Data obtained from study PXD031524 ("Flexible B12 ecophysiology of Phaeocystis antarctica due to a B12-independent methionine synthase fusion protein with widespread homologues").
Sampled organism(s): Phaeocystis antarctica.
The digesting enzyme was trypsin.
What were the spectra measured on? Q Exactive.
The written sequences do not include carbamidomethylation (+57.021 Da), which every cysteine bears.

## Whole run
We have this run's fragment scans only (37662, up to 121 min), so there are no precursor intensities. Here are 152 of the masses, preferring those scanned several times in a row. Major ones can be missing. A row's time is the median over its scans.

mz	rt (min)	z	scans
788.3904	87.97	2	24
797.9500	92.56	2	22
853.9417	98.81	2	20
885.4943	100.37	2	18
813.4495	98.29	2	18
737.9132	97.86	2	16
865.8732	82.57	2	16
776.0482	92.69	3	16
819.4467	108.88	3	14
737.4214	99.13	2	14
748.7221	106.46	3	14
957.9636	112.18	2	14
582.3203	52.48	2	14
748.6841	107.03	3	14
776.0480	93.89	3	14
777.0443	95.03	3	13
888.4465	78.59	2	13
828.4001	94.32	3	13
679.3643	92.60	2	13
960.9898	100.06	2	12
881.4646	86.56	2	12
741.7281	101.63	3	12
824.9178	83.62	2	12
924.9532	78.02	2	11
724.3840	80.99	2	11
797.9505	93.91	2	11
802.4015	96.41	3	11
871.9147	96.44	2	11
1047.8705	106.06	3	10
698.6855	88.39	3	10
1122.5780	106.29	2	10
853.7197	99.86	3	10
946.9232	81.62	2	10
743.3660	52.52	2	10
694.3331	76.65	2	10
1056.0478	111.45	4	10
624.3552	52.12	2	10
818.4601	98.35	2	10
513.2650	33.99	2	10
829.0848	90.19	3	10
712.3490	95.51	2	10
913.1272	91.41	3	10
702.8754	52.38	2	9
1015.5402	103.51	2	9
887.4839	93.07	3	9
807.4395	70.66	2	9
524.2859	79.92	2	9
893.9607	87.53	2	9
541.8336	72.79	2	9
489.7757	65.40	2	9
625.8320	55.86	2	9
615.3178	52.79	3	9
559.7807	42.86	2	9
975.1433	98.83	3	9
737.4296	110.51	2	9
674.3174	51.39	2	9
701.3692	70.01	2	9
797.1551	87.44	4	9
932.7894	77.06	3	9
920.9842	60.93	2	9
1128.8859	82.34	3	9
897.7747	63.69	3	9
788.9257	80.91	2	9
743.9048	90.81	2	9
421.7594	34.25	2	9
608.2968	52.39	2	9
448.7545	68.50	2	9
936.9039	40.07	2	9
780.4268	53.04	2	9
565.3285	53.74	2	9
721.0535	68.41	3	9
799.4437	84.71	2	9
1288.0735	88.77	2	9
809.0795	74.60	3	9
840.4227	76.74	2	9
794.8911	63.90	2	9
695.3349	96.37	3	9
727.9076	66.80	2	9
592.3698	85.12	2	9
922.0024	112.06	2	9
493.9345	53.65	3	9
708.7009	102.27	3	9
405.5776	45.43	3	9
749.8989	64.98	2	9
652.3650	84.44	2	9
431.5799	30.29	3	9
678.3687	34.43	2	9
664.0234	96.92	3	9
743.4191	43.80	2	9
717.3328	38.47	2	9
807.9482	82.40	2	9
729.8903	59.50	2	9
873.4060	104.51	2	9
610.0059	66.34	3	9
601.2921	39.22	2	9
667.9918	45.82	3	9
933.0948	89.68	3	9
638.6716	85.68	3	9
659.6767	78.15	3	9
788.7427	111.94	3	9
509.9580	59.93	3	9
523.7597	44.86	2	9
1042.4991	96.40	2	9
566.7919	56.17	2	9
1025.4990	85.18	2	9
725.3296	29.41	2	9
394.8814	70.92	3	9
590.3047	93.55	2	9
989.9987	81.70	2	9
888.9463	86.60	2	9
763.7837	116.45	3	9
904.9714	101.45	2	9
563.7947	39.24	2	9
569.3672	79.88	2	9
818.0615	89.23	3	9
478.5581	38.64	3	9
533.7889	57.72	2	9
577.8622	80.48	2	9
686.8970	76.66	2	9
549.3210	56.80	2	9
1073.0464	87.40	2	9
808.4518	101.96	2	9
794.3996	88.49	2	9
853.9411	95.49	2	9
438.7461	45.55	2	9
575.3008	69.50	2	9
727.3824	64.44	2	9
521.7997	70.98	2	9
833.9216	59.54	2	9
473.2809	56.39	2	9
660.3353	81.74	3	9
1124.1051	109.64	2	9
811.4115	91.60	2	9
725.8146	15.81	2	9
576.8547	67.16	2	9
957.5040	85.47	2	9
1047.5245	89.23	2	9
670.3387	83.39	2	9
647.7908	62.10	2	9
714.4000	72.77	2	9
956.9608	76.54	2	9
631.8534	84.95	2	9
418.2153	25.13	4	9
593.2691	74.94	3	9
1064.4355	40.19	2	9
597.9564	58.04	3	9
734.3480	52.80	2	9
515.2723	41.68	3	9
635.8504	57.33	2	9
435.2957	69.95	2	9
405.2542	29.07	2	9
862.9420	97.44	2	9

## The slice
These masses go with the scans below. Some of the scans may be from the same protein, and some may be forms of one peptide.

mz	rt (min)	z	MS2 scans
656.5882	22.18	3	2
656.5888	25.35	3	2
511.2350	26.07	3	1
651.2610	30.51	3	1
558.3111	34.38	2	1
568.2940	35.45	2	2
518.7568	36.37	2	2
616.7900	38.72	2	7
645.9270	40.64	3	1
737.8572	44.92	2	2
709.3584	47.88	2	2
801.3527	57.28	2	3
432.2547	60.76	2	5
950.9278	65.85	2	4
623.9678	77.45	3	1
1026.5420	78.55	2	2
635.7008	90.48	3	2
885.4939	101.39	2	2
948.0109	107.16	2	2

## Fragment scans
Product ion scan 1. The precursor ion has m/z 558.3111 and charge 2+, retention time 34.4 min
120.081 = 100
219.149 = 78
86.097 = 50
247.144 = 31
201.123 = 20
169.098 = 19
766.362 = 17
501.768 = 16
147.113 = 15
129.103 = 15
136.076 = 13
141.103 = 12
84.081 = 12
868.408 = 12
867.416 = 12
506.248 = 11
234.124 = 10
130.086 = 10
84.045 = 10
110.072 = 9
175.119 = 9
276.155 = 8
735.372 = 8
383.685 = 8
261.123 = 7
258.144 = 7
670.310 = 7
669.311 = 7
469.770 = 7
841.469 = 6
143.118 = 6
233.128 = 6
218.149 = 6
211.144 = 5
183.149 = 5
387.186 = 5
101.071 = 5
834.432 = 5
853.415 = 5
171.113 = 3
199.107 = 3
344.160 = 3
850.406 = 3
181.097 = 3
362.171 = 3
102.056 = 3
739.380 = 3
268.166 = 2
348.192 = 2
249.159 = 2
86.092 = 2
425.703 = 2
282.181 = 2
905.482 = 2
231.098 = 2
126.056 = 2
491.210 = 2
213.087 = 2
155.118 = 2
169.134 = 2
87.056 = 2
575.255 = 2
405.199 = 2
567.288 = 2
Interpreted peaks: {"147.113": "y1 +K", "218.149": "y2 +A", "735.372": "y6", "834.432": "y7 +V", "905.482": "y8 +A", "501.768": "y9^2+ +P", "211.144": "b2 +IP", "282.181": "b3 +A", "129.103": "y1-18", "130.086": "y1-17", "201.123": "y2-17", "469.770": "y9-64^2+", "183.149": "a2", "268.166": "internal-PAV", "84.045": "imm(E-18)", "84.081": "imm(K-17)", "86.097": "imm(L/I)", "101.071": "imm(Q)", "102.056": "imm(E)"}
Match: IPAVQEM(+15.99)LAK (prob. 99%)
Source protein: Heat shock protein 70 (PANT1444_LOCUS20574, A0A7S0NFU7)
Apparently also in the isolation window: FVTPYTEEK, charge 2, m/z 557.28; its peaks: b2 247.144, y2 276.155, b3 348.192, y3 405.199, y4 506.248, y5 669.311, y6 766.362

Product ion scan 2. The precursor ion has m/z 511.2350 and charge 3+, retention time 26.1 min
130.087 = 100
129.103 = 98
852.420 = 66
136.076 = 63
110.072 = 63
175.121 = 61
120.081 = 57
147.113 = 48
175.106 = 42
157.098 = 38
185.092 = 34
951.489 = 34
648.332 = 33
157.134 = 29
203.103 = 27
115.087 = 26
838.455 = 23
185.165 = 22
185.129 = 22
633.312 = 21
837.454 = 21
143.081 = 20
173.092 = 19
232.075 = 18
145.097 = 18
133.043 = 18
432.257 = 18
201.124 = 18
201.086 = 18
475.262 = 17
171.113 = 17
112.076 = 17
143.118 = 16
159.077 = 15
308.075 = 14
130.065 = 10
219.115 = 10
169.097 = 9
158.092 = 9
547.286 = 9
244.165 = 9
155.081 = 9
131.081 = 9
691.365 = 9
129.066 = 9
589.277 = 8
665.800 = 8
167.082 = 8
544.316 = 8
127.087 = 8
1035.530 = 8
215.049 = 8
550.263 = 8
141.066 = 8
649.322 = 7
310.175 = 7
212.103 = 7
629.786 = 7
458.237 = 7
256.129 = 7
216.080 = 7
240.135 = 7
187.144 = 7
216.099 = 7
Interpreted peaks: {"175.121": "y1 +R", "432.257": "y3 +KE", "547.286": "y4 +D", "648.332": "y5 +T", "852.420": "y7 +GF", "951.489": "y8 +V", "629.786": "y10^2+ +CM(+15.99)", "203.103": "b2 +TT", "158.092": "y1-17", "185.092": "b2-18", "256.129": "b3-18", "175.106": "a2", "120.081": "imm(F)", "133.043": "imm(C(cam))"}
Match: TTACM(+15.99)VGFTDKER (prob. 99%)
Source protein: Heat shock protein 70 (PANT1444_LOCUS20574, A0A7S0NFU7)

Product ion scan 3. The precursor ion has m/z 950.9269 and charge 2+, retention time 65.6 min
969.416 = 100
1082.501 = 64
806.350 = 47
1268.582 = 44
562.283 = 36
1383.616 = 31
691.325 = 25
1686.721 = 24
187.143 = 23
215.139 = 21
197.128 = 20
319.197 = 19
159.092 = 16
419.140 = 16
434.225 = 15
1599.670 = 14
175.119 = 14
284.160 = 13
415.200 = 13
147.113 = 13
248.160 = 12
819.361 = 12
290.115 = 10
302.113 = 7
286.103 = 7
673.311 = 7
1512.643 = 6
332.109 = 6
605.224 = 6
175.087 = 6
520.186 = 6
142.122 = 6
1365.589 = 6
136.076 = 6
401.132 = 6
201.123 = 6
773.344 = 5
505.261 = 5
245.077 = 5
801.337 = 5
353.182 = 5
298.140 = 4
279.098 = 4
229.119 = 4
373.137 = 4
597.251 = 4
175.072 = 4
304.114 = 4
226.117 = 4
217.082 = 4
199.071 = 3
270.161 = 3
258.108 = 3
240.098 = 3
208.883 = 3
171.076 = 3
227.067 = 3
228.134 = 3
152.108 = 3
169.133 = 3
Interpreted peaks: {"147.113": "y1 +K", "248.160": "y2 +T", "319.197": "y3 +A", "434.225": "y4 +D", "505.261": "y5 +A", "562.283": "y6 +G", "691.325": "y7 +E", "806.350": "y8 +D", "969.416": "y9 +Y", "1082.501": "y10 +L", "1268.582": "y11 +W", "1383.616": "y12 +D", "1512.643": "y13 +E", "1599.670": "y14 +S", "1686.721": "y15 +S", "215.139": "b2 +LT", "673.311": "y7-18", "1365.589": "y12-18", "197.128": "b2-18", "284.160": "b3-18", "801.337": "b7-18", "187.143": "a2", "175.072": "internal-SS", "199.071": "internal-SE-18", "217.082": "internal-SE", "227.067": "internal-ED-18", "240.098": "internal-EGA-18", "245.077": "internal-ED", "258.108": "internal-EGA", "279.098": "internal-YD", "286.103": "internal-SSE-18", "302.113": "internal-DW", "304.114": "internal-SSE", "332.109": "internal-SED", "373.137": "internal-DEGA", "415.200": "internal-DWL", "419.140": "internal-SSED", "136.076": "imm(Y)", "159.092": "imm(W)"}
Match: LTSSEDWLYDEGADATK (prob. 99%)
Source protein: Heat shock protein 70 (PANT1444_LOCUS20574, A0A7S0NFU7)

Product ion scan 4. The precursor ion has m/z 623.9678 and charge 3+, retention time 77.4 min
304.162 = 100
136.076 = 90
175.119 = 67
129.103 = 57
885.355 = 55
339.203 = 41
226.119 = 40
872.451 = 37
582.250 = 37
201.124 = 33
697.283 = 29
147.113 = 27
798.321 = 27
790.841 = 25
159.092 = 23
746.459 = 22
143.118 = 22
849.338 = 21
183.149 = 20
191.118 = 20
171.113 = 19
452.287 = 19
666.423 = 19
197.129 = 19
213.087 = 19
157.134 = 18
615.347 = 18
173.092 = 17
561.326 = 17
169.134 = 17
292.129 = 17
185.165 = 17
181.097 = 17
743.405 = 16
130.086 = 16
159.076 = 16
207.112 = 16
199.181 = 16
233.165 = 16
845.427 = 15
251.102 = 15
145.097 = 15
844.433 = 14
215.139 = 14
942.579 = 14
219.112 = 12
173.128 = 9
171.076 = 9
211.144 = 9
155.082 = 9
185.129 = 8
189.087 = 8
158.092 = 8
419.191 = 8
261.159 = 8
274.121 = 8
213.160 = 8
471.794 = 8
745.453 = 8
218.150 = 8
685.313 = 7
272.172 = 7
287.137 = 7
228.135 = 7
Interpreted peaks: {"175.119": "y1 +R", "304.162": "y2 +E", "419.191": "y3 +D", "582.250": "y4 +Y", "697.283": "y5 +D", "798.321": "y6 +T", "885.355": "y7 +S", "211.144": "b2 +LP", "339.203": "b3 +Q", "452.287": "b4 +I", "615.347": "b5 +Y", "743.405": "b6 +Q", "872.451": "b7 +E", "158.092": "y1-17", "287.137": "y2-17", "183.149": "a2", "171.076": "internal-ST-18", "173.128": "internal-LS-28", "189.087": "internal-ST", "201.124": "internal-LS", "226.119": "internal-PQ", "292.129": "internal-YQ", "136.076": "imm(Y)"}
Match: LPQIYQELSTDYDER (prob. 99%)
Source protein: Prohibitin (PANT1444_LOCUS11121, A0A7S0EQP5)

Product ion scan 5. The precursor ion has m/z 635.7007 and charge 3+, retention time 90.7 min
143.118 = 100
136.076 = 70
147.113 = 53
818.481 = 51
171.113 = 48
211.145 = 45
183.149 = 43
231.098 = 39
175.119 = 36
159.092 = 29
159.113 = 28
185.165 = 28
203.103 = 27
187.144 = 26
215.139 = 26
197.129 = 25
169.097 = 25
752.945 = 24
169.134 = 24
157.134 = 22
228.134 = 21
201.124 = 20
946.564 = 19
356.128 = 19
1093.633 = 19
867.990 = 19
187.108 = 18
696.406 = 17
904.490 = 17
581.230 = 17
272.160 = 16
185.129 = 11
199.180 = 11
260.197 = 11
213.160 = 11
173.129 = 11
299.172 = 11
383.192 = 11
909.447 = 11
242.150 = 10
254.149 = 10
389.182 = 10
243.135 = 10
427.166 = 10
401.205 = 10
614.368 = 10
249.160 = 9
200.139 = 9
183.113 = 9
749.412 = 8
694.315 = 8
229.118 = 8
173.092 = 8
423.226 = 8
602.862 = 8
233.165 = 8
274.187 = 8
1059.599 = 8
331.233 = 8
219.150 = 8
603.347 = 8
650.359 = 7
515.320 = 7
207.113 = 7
Interpreted peaks: {"147.113": "y1 +K", "260.197": "y2 +L", "331.233": "y3 +A", "818.481": "y7", "946.564": "y8 +K", "1093.633": "y9 +F", "696.406": "y12^2+ +GLQ", "752.945": "y13^2+ +L", "867.990": "y15^2+ +TE", "171.113": "b2 +AV", "272.160": "b3 +T", "401.205": "b4 +E", "254.149": "b3-18", "383.192": "b4-18", "143.118": "a2", "299.172": "internal-GLQ", "389.182": "internal-PYQ", "136.076": "imm(Y)"}
Match: AVTELGLQFKPYQVALK (prob. 99%)
Source protein: NAD-dependent epimerase/dehydratase domain-containing protein (PANT1444_LOCUS17555, A0A7S0NBW1)

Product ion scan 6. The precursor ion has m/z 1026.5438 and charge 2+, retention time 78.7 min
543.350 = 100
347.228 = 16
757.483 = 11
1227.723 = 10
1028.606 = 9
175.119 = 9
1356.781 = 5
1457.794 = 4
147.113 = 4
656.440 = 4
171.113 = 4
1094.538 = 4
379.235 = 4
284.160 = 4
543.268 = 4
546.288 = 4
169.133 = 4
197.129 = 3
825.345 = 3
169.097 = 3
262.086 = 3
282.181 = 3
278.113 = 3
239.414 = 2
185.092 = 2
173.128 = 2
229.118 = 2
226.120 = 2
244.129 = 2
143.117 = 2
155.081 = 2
Interpreted peaks: {"147.113": "y1 +K", "347.228": "y3 +SL", "543.350": "y5 +PV", "656.440": "y6 +I", "757.483": "y7 +T", "1227.723": "y12", "1356.781": "y13 +E", "171.113": "b2 +VA", "825.345": "b7", "143.117": "a2", "169.133": "internal-PV-28", "197.129": "internal-PV", "262.086": "internal-NM(+15.99)", "278.113": "internal-YN", "284.160": "internal-PVS"}
Match: VAYNM(+15.99)TESLGNVTIPVSLK (prob. 99%)
Source protein: Heat shock protein 70 (PANT1444_LOCUS20574, A0A7S0NFU7)

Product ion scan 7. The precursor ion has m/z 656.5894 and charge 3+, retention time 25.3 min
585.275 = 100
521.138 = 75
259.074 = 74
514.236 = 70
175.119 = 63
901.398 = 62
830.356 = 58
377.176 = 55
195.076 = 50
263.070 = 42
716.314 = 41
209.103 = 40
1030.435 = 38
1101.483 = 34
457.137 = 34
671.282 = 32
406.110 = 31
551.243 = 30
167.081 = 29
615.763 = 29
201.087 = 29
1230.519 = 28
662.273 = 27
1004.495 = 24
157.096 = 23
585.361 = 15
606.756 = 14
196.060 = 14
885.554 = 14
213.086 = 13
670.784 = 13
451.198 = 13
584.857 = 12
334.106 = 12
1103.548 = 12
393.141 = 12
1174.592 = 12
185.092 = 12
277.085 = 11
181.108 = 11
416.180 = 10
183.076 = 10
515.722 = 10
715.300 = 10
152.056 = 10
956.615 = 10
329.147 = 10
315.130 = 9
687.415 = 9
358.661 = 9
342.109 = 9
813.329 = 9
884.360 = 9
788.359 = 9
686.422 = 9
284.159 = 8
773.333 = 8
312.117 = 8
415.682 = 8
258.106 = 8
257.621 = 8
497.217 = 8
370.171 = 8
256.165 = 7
Interpreted peaks: {"175.119": "y1 +R", "377.176": "y3 +SD", "514.236": "y4 +H", "257.621": "y4^2+", "585.275": "y5 +A", "716.314": "y6 +M", "358.661": "y6^2+", "830.356": "y7 +N", "415.682": "y7^2+", "901.398": "y8 +A", "451.198": "y8^2+", "1030.435": "y9 +E", "515.722": "y9^2+", "1101.483": "y10 +A", "551.243": "y10^2+", "1230.519": "y11 +E", "615.763": "y11^2+", "277.085": "b2 +EM(+15.99)", "813.329": "y7-17", "884.360": "y8-17", "606.756": "y11-18^2+", "670.784": "y12-18^2+", "671.282": "y12-17^2+", "213.086": "b2-64", "259.074": "b2-18", "406.110": "b3-18", "521.138": "b4-18", "181.108": "internal-AH-28", "183.076": "internal-EA-18", "201.087": "internal-EA", "209.103": "internal-AH", "258.106": "internal-QE", "263.070": "internal-M(+15.99)D", "315.130": "internal-DAQ", "329.147": "internal-AQE", "334.106": "internal-M(+15.99)DA"}
Match: EM(+15.99)M(+15.99)DAQEAEANMAHSDR (prob. 99%)
Source protein: Heat shock protein 70 (PANT1444_LOCUS20574, A0A7S0NFU7)

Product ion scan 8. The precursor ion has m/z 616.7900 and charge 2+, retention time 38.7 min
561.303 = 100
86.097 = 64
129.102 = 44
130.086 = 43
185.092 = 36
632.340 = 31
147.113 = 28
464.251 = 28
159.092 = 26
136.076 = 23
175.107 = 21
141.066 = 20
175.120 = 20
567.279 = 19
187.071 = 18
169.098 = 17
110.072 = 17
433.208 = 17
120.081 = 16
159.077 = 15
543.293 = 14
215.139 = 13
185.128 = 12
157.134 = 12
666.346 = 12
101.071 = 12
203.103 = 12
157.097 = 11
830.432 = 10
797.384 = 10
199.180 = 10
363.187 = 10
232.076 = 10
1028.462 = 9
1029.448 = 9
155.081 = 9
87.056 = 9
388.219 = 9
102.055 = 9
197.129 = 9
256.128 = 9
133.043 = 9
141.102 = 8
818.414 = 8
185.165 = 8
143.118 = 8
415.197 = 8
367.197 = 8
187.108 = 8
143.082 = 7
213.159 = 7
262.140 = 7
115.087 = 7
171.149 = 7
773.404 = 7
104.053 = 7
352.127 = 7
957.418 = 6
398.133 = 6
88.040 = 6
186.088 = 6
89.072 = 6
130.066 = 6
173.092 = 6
Interpreted peaks: {"147.113": "y1 +K", "262.140": "y2 +D", "363.187": "y3 +T", "567.279": "y5 +GF", "666.346": "y6 +V", "797.384": "y7 +M", "957.418": "y8 +C", "1028.462": "y9 +A", "203.103": "b2 +TT", "129.102": "y1-18", "130.086": "y1-17", "185.092": "b2-18", "256.128": "b3-18", "175.107": "a2", "88.040": "imm(D)", "104.053": "imm(M)", "120.081": "imm(F)", "133.043": "imm(C(cam))"}
Match: TTACMVGFTDK via the M+2 peak (prob. 90%)
Source protein: Heat shock protein 70 (PANT1444_LOCUS20574, A0A7S0NFU7)

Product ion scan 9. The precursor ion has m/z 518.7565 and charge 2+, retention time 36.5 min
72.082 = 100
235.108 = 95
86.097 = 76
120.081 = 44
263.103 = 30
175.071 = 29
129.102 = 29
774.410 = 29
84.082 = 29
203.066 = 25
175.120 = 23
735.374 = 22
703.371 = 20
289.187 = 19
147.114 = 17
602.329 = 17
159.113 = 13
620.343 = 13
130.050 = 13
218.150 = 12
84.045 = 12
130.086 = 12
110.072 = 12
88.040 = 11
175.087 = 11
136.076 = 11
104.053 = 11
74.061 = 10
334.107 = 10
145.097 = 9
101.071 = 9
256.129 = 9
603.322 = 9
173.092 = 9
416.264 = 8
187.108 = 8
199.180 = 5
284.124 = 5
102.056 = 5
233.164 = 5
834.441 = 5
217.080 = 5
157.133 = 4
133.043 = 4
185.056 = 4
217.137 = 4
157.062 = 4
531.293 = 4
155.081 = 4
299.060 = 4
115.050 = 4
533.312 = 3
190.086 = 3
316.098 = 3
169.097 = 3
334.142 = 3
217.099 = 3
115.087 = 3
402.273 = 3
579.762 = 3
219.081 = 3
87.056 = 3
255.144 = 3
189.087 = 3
Interpreted peaks: {"147.114": "y1 +K", "218.150": "y2 +A", "289.187": "y3 +A", "402.273": "y4 +I", "533.312": "y5 +M", "620.343": "y6 +S", "735.374": "y7 +D", "834.441": "y8 +V", "203.066": "b2 +DS", "129.102": "y1-18", "130.086": "y1-17", "602.329": "y6-18", "603.322": "y6-17", "185.056": "b2-18", "284.124": "b3-18", "88.040": "a1", "175.071": "a2", "159.113": "internal-SV-28", "169.097": "internal-SV-18", "187.108": "internal-SV", "219.081": "internal-SM", "316.098": "internal-DSM-18", "334.107": "internal-DSM", "72.082": "imm(V)", "84.082": "imm(K-17)", "86.097": "imm(L/I)", "104.053": "imm(M)"}
Match: DSVDSMIAAK (prob. 99%)
Source protein: NAD-dependent epimerase/dehydratase domain-containing protein (PANT1444_LOCUS17555, A0A7S0NBW1)

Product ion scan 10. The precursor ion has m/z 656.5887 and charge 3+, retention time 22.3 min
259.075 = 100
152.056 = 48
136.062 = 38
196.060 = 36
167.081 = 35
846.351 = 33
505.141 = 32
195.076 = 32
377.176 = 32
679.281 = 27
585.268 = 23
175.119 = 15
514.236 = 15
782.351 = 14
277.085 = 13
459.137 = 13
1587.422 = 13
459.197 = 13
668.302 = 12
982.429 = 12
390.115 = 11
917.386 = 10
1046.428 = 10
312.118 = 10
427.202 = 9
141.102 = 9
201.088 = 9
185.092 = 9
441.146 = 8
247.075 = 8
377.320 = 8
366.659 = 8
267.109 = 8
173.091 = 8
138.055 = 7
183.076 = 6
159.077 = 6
Same precursor as scan 7, but 3 min earlier. A modification may sit on another residue here, which would move the fragments between the two sites. Shared peaks include scan 7's b2, y1, y3, y4 and y5.
Interpreted peaks: {"175.119": "y1 +R", "377.176": "y3 +SD", "514.236": "y4 +H", "585.268": "y5 +A", "366.659": "y6^2+ +M(+15.99)", "846.351": "y7 +N", "917.386": "y8 +A", "459.197": "y8^2+", "1046.428": "y9 +E", "277.085": "b2 +EM(+15.99)", "782.351": "y7-64", "982.429": "y9-64", "259.075": "b2-18", "390.115": "b3-18", "505.141": "b4-18", "173.091": "internal-EA-28", "183.076": "internal-EA-18", "201.088": "internal-EA", "247.075": "internal-MD"}
Match: EM(+15.99)MDAQEAEANM(+15.99)AHSDR (prob. 99%)
Source protein: Heat shock protein 70 (PANT1444_LOCUS20574, A0A7S0NFU7)

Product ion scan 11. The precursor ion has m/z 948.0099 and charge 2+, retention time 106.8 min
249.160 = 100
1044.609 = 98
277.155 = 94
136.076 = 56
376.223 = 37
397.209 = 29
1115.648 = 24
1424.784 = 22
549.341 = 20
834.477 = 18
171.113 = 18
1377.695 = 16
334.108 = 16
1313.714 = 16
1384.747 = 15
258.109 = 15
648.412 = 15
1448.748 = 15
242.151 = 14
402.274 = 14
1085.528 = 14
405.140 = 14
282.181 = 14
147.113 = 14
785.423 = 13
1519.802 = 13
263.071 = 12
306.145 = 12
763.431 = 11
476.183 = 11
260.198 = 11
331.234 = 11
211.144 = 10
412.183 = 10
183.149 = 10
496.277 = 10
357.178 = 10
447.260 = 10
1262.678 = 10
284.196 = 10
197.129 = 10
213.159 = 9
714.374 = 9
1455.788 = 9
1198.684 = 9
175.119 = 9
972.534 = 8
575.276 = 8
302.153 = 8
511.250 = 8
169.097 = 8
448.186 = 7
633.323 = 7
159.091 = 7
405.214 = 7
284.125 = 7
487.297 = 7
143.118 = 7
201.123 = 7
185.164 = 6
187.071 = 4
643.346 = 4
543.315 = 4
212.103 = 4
Interpreted peaks: {"147.113": "y1 +K", "260.198": "y2 +L", "331.234": "y3 +A", "402.274": "y4 +A", "549.341": "y5 +F", "648.412": "y6 +V", "763.431": "y7 +D", "834.477": "y8 +A", "1044.609": "y10 +PI", "1115.648": "y11 +A", "1262.678": "y12 +M(+15.99)", "1448.748": "y14 +AD", "277.155": "b2 +YI", "376.223": "b3 +V", "447.260": "b4 +A", "633.323": "b6 +AD", "1198.684": "y12-64", "1313.714": "y13-64", "1384.747": "y14-64", "1455.788": "y15-64", "249.160": "a2", "143.118": "internal-VA-28", "169.097": "internal-AP", "171.113": "internal-VA", "183.149": "internal-PI-28", "185.164": "internal-IV-28", "187.071": "internal-AD", "211.144": "internal-PI", "213.159": "internal-IV", "242.151": "internal-VAA", "258.109": "internal-AAD", "263.071": "internal-DM(+15.99)", "282.181": "internal-API", "284.196": "internal-IVA", "334.108": "internal-ADM(+15.99)", "357.178": "internal-VAAD", "397.209": "internal-PIAD", "496.277": "internal-PIADV", "643.346": "internal-PIADVF", "136.076": "imm(Y)"}
Match: YIVAADM(+15.99)APIADVFAALK (prob. 90%)
Source protein: NAD-dependent epimerase/dehydratase domain-containing protein (PANT1444_LOCUS17555, A0A7S0NBW1)

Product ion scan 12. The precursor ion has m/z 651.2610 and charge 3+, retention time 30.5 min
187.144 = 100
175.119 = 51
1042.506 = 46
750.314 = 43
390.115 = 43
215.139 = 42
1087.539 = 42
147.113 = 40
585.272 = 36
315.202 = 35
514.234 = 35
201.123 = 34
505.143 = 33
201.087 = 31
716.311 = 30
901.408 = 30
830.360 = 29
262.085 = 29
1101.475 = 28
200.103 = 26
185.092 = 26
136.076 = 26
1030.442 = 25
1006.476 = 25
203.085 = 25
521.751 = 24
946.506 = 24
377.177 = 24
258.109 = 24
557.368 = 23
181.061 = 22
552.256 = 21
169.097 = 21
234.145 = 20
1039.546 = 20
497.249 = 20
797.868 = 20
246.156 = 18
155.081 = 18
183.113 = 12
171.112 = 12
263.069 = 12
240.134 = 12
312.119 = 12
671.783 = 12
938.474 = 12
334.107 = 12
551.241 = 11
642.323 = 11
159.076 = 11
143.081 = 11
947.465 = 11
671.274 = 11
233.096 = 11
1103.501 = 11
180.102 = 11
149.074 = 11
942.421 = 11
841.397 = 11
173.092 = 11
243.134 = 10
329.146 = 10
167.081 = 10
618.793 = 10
Against scan 10, the neutral mass is about 15.98 Da lighter. Recurring here: scan 10's y1, y3, y4 and y5. Moved by the same mass: that scan's y7 to 830.360, y8 to 901.408, y9 to 1030.442.
Interpreted peaks: {"175.119": "y1 +R", "377.177": "y3 +SD", "514.234": "y4 +H", "585.272": "y5 +A", "716.311": "y6 +M", "830.360": "y7 +N", "901.408": "y8 +A", "1030.442": "y9 +E", "1101.475": "y10 +A", "551.241": "y10^2+", "671.274": "y12-17^2+", "390.115": "b3-18", "505.143": "b4-18", "233.096": "a2", "329.146": "internal-AQE", "334.107": "internal-M(+15.99)DA"}
Match: EMM(+15.99)DAQEAEANMAHSDR (prob. 80%); EM(+15.99)MDAQEAEANMAHSDR (prob. 15%)
Positional isomers that this scan does not fully resolve.
Source protein: Heat shock protein 70 (PANT1444_LOCUS20574, A0A7S0NFU7)

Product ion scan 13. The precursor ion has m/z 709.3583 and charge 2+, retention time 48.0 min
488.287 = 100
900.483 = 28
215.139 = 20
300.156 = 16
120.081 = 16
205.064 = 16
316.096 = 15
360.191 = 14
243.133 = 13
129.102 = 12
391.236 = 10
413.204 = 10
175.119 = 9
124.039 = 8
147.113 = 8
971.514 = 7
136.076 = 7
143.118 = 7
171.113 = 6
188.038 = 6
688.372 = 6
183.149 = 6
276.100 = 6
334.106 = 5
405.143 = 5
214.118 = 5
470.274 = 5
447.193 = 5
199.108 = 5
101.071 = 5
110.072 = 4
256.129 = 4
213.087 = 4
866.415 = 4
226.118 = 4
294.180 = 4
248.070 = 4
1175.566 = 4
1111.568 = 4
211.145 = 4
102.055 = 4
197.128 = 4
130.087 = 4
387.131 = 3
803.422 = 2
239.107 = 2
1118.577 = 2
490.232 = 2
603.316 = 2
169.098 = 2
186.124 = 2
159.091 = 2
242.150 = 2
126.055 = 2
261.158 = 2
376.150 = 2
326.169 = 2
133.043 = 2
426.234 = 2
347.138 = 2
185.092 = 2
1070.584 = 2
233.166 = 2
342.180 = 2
Interpreted peaks: {"147.113": "y1 +K", "294.180": "y2 +F", "391.236": "y3 +P", "488.287": "y4 +P", "603.316": "y5 +D", "803.422": "y7 +TV", "900.483": "y8 +P", "971.514": "y9 +A", "1118.577": "y10 +M(+15.99)", "1175.566": "y11 +G", "243.133": "b2 +IE", "300.156": "b3 +G", "447.193": "b4 +M(+15.99)", "129.102": "y1-18", "130.087": "y1-17", "470.274": "y4-18", "215.139": "a2", "169.098": "internal-AP", "171.113": "internal-PT-28", "185.092": "internal-DP-28", "199.108": "internal-PT", "205.064": "internal-GM(+15.99)", "213.087": "internal-DP", "276.100": "internal-GM(+15.99)A", "316.096": "internal-EGM(+15.99)-18", "334.106": "internal-EGM(+15.99)", "342.180": "internal-PPF", "405.143": "internal-EGM(+15.99)A", "413.204": "internal-PTVD", "102.055": "imm(E)", "120.081": "imm(F)"}
Match: IEGM(+15.99)APTVDPPFK (prob. 99%)
Source protein: Heat shock protein 70 (PANT1444_LOCUS20574, A0A7S0NFU7)

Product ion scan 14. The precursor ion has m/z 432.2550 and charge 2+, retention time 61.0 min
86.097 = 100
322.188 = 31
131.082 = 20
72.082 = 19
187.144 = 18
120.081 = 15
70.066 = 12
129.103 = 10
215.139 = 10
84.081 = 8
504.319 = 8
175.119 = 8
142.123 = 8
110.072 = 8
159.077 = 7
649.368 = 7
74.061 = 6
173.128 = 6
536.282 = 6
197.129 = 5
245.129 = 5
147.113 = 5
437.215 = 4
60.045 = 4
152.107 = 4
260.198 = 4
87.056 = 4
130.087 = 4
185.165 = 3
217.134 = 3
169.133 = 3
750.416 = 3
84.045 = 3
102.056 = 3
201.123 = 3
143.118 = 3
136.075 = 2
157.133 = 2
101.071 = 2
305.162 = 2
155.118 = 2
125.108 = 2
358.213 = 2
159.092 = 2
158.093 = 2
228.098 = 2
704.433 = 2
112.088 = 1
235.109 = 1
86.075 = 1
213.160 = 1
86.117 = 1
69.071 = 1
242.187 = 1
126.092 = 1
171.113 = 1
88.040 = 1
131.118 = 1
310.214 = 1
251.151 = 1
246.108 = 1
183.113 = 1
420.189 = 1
Interpreted peaks: none
Match: unassigned

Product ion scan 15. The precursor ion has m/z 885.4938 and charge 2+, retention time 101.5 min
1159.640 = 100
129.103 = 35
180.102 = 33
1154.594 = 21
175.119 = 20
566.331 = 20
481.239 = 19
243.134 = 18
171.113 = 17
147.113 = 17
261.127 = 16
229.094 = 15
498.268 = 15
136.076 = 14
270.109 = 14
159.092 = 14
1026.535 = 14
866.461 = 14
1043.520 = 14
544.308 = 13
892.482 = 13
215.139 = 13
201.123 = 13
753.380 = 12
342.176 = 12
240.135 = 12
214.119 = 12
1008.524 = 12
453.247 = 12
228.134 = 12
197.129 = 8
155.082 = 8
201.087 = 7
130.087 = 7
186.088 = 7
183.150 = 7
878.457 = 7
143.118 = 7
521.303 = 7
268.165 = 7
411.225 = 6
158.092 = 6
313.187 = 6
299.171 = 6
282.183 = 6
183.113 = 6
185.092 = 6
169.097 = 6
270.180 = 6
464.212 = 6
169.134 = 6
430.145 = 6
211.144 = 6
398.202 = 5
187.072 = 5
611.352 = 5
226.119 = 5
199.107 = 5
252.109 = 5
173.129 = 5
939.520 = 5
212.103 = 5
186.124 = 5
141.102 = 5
Interpreted peaks: none
Match: none found

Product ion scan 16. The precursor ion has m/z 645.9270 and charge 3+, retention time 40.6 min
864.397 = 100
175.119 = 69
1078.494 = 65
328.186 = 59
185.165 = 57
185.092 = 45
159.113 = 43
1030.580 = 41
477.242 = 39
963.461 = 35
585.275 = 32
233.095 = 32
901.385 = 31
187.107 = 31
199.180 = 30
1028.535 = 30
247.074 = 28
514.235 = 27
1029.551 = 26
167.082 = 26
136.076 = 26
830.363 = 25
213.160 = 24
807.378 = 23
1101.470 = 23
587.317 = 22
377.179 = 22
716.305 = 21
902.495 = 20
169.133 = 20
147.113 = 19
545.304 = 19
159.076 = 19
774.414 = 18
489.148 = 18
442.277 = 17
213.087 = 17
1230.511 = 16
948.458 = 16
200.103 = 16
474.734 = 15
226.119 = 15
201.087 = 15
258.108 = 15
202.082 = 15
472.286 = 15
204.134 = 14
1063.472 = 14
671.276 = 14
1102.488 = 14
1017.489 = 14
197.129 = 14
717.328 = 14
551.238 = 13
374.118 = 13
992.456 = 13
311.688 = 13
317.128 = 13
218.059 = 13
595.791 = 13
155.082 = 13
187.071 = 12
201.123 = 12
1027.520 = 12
Compared with scan 10, this peptide measures about 31.99 Da lighter. The peaks in common include that scan's y1, y3, y4 and y5.
Interpreted peaks: {"175.119": "y1 +R", "377.179": "y3 +SD", "514.235": "y4 +H", "585.275": "y5 +A", "716.305": "y6 +M", "830.363": "y7 +N", "901.385": "y8 +A", "1101.470": "y10 +AE", "551.238": "y10^2+", "1230.511": "y11 +E", "671.276": "y12-17^2+", "374.118": "b3-18", "489.148": "b4-18", "233.095": "a2", "317.128": "internal-ANM"}
Match: EMMDAQEAEANMAHSDR (prob. 99%)
Source protein: Heat shock protein 70 (PANT1444_LOCUS20574, A0A7S0NFU7)

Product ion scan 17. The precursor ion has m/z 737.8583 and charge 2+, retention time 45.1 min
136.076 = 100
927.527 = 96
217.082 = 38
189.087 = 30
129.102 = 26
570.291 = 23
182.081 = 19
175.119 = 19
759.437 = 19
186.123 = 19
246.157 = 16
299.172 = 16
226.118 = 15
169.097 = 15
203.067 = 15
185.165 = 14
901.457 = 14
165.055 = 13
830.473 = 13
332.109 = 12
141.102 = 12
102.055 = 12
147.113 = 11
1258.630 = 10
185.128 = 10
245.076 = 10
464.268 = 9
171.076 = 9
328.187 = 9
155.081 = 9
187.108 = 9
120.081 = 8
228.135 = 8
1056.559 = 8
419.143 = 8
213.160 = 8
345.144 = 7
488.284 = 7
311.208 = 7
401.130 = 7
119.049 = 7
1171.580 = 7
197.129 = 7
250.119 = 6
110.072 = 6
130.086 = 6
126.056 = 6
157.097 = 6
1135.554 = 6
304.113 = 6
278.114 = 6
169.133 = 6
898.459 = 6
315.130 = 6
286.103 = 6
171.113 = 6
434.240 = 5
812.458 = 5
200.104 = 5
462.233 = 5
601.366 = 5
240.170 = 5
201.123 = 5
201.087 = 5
Interpreted peaks: {"175.119": "y1 +R", "246.157": "y2 +A", "488.284": "y4 +LE", "601.366": "y5 +I", "759.437": "y7 +GT", "830.473": "y8 +A", "927.527": "y9 +P", "464.268": "y9^2+", "1056.559": "y10 +E", "1258.630": "y12 +SD", "217.082": "b2 +SE", "304.113": "b3 +S", "419.143": "b4 +D", "812.458": "y8-18", "286.103": "b3-18", "401.130": "b4-18", "189.087": "a2", "226.118": "internal-PAG", "332.109": "internal-ESD", "102.055": "imm(E)"}
Match: SESDEPAGTILEAR (prob. 99%)
Source protein: GrpE protein homolog (PANT1444_LOCUS14108, A0A7S0HRU9)

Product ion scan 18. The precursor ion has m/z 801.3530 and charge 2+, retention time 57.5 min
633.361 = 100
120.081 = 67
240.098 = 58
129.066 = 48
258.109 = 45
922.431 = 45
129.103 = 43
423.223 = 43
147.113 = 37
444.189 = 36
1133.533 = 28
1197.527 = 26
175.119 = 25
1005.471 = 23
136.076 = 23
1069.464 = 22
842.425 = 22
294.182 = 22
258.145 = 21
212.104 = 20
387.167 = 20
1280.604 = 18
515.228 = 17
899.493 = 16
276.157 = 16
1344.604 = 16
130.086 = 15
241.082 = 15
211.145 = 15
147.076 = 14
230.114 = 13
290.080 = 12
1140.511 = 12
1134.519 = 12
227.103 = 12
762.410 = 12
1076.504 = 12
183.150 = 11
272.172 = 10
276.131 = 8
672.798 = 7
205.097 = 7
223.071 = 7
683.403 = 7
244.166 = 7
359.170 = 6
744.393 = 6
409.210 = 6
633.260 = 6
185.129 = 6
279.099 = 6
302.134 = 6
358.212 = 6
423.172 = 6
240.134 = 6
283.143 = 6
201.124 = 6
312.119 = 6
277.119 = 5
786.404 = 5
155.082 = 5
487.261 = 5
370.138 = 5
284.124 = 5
Interpreted peaks: {"147.113": "y1 +K", "276.157": "y2 +E", "423.223": "y3 +F", "633.361": "y5 +PL", "762.410": "y6 +E", "922.431": "y7 +C", "1069.464": "y8 +M(+15.99)", "1140.511": "y9 +A", "1197.527": "y10 +G", "1344.604": "y11 +F", "672.798": "y11^2+", "258.109": "b2 +EQ", "129.103": "y1-18", "130.086": "y1-17", "258.145": "y2-18", "744.393": "y6-18", "1005.471": "y8-64", "1076.504": "y9-64", "1133.533": "y10-64", "1280.604": "y11-64", "240.098": "b2-18", "241.082": "b2-17", "387.167": "b3-18", "444.189": "b4-18", "515.228": "b5-18", "230.114": "a2", "129.066": "internal-GA", "183.150": "internal-PL-28", "205.097": "internal-FG", "211.145": "internal-PL", "227.103": "internal-EP", "277.119": "internal-FE", "290.080": "internal-CE", "358.212": "internal-PLF", "423.172": "internal-FGAM(+15.99)", "120.081": "imm(F)"}
Match: EQFGAM(+15.99)CEPLFEK (prob. 99%)
Source protein: Heat shock protein 70 (PANT1444_LOCUS20574, A0A7S0NFU7)

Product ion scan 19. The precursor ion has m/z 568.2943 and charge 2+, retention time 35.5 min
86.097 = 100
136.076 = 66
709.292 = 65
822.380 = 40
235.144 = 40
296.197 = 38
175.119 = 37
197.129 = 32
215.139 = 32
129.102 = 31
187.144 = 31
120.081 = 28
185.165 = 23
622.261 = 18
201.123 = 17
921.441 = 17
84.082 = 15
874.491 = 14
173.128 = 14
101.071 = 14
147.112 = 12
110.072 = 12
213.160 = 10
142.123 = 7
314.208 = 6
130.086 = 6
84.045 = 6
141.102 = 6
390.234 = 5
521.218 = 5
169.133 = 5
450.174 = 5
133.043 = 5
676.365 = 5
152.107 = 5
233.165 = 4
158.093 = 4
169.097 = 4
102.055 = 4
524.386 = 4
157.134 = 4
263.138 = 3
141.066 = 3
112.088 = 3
Interpreted peaks: {"175.119": "y1 +R", "450.174": "y3 +CD", "521.218": "y4 +A", "622.261": "y5 +T", "709.292": "y6 +S", "822.380": "y7 +L", "921.441": "y8 +V", "215.139": "b2 +LT", "314.208": "b3 +V", "158.093": "y1-17", "197.129": "b2-18", "296.197": "b3-18", "187.144": "a2", "173.128": "internal-TV-28", "185.165": "internal-VL-28", "201.123": "internal-TV", "213.160": "internal-VL", "86.097": "imm(L/I)", "112.088": "imm(R-17)", "133.043": "imm(C(cam))"}
Match: LTVLSTACDR (prob. 99%)
Source protein: Heat shock protein 70 (PANT1444_LOCUS20574, A0A7S0NFU7)

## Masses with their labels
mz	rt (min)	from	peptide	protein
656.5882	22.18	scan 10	EM(+15.99)MDAQEAEANM(+15.99)AHSDR	Heat shock protein 70 (A0A7S0NFU7)
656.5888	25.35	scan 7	EM(+15.99)M(+15.99)DAQEAEANMAHSDR	Heat shock protein 70 (A0A7S0NFU7)
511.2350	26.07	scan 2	TTACM(+15.99)VGFTDKER	Heat shock protein 70 (A0A7S0NFU7)
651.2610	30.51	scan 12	EMM(+15.99)DAQEAEANMAHSDR (site uncertain)	Heat shock protein 70 (A0A7S0NFU7)
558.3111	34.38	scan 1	IPAVQEM(+15.99)LAK	Heat shock protein 70 (A0A7S0NFU7)
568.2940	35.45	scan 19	LTVLSTACDR	Heat shock protein 70 (A0A7S0NFU7)
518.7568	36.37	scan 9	DSVDSMIAAK	NAD-dependent epimerase/dehydratase domain-containing protein (A0A7S0NBW1)
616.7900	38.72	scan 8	TTACMVGFTDK via the M+2 peak	Heat shock protein 70 (A0A7S0NFU7)
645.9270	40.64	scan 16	EMMDAQEAEANMAHSDR	Heat shock protein 70 (A0A7S0NFU7)
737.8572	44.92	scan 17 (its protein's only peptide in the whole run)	SESDEPAGTILEAR	GrpE protein homolog (A0A7S0HRU9) (rests on one peptide)
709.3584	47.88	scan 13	IEGM(+15.99)APTVDPPFK	Heat shock protein 70 (A0A7S0NFU7)
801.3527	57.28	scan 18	EQFGAM(+15.99)CEPLFEK	Heat shock protein 70 (A0A7S0NFU7)
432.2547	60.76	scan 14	not assigned	-
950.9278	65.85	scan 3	LTSSEDWLYDEGADATK	Heat shock protein 70 (A0A7S0NFU7)
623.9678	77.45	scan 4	LPQIYQELSTDYDER	Prohibitin (A0A7S0EQP5)
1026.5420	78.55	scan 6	VAYNM(+15.99)TESLGNVTIPVSLK	Heat shock protein 70 (A0A7S0NFU7)
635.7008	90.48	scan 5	AVTELGLQFKPYQVALK	NAD-dependent epimerase/dehydratase domain-containing protein (A0A7S0NBW1)
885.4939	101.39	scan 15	not assigned	-
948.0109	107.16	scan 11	YIVAADM(+15.99)APIADVFAALK	NAD-dependent epimerase/dehydratase domain-containing protein (A0A7S0NBW1)

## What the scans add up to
- Scans 1, 2, 3, 6, 7, 8, 10, 12, 13, 16, 18 and 19: 9 peptides of Heat shock protein 70 (PANT1444_LOCUS20574, A0A7S0NFU7). These scans cover residues 34-46, 87-105, 217-226, 300-312, 343-352, 616-632, 675-691 and 772-784 of its 858 residues.
- Scans 5, 9 and 11: 3 peptides of NAD-dependent epimerase/dehydratase domain-containing protein (PANT1444_LOCUS17555, A0A7S0NBW1). These scans cover residues 251-268 and 300-326 of its 332 residues.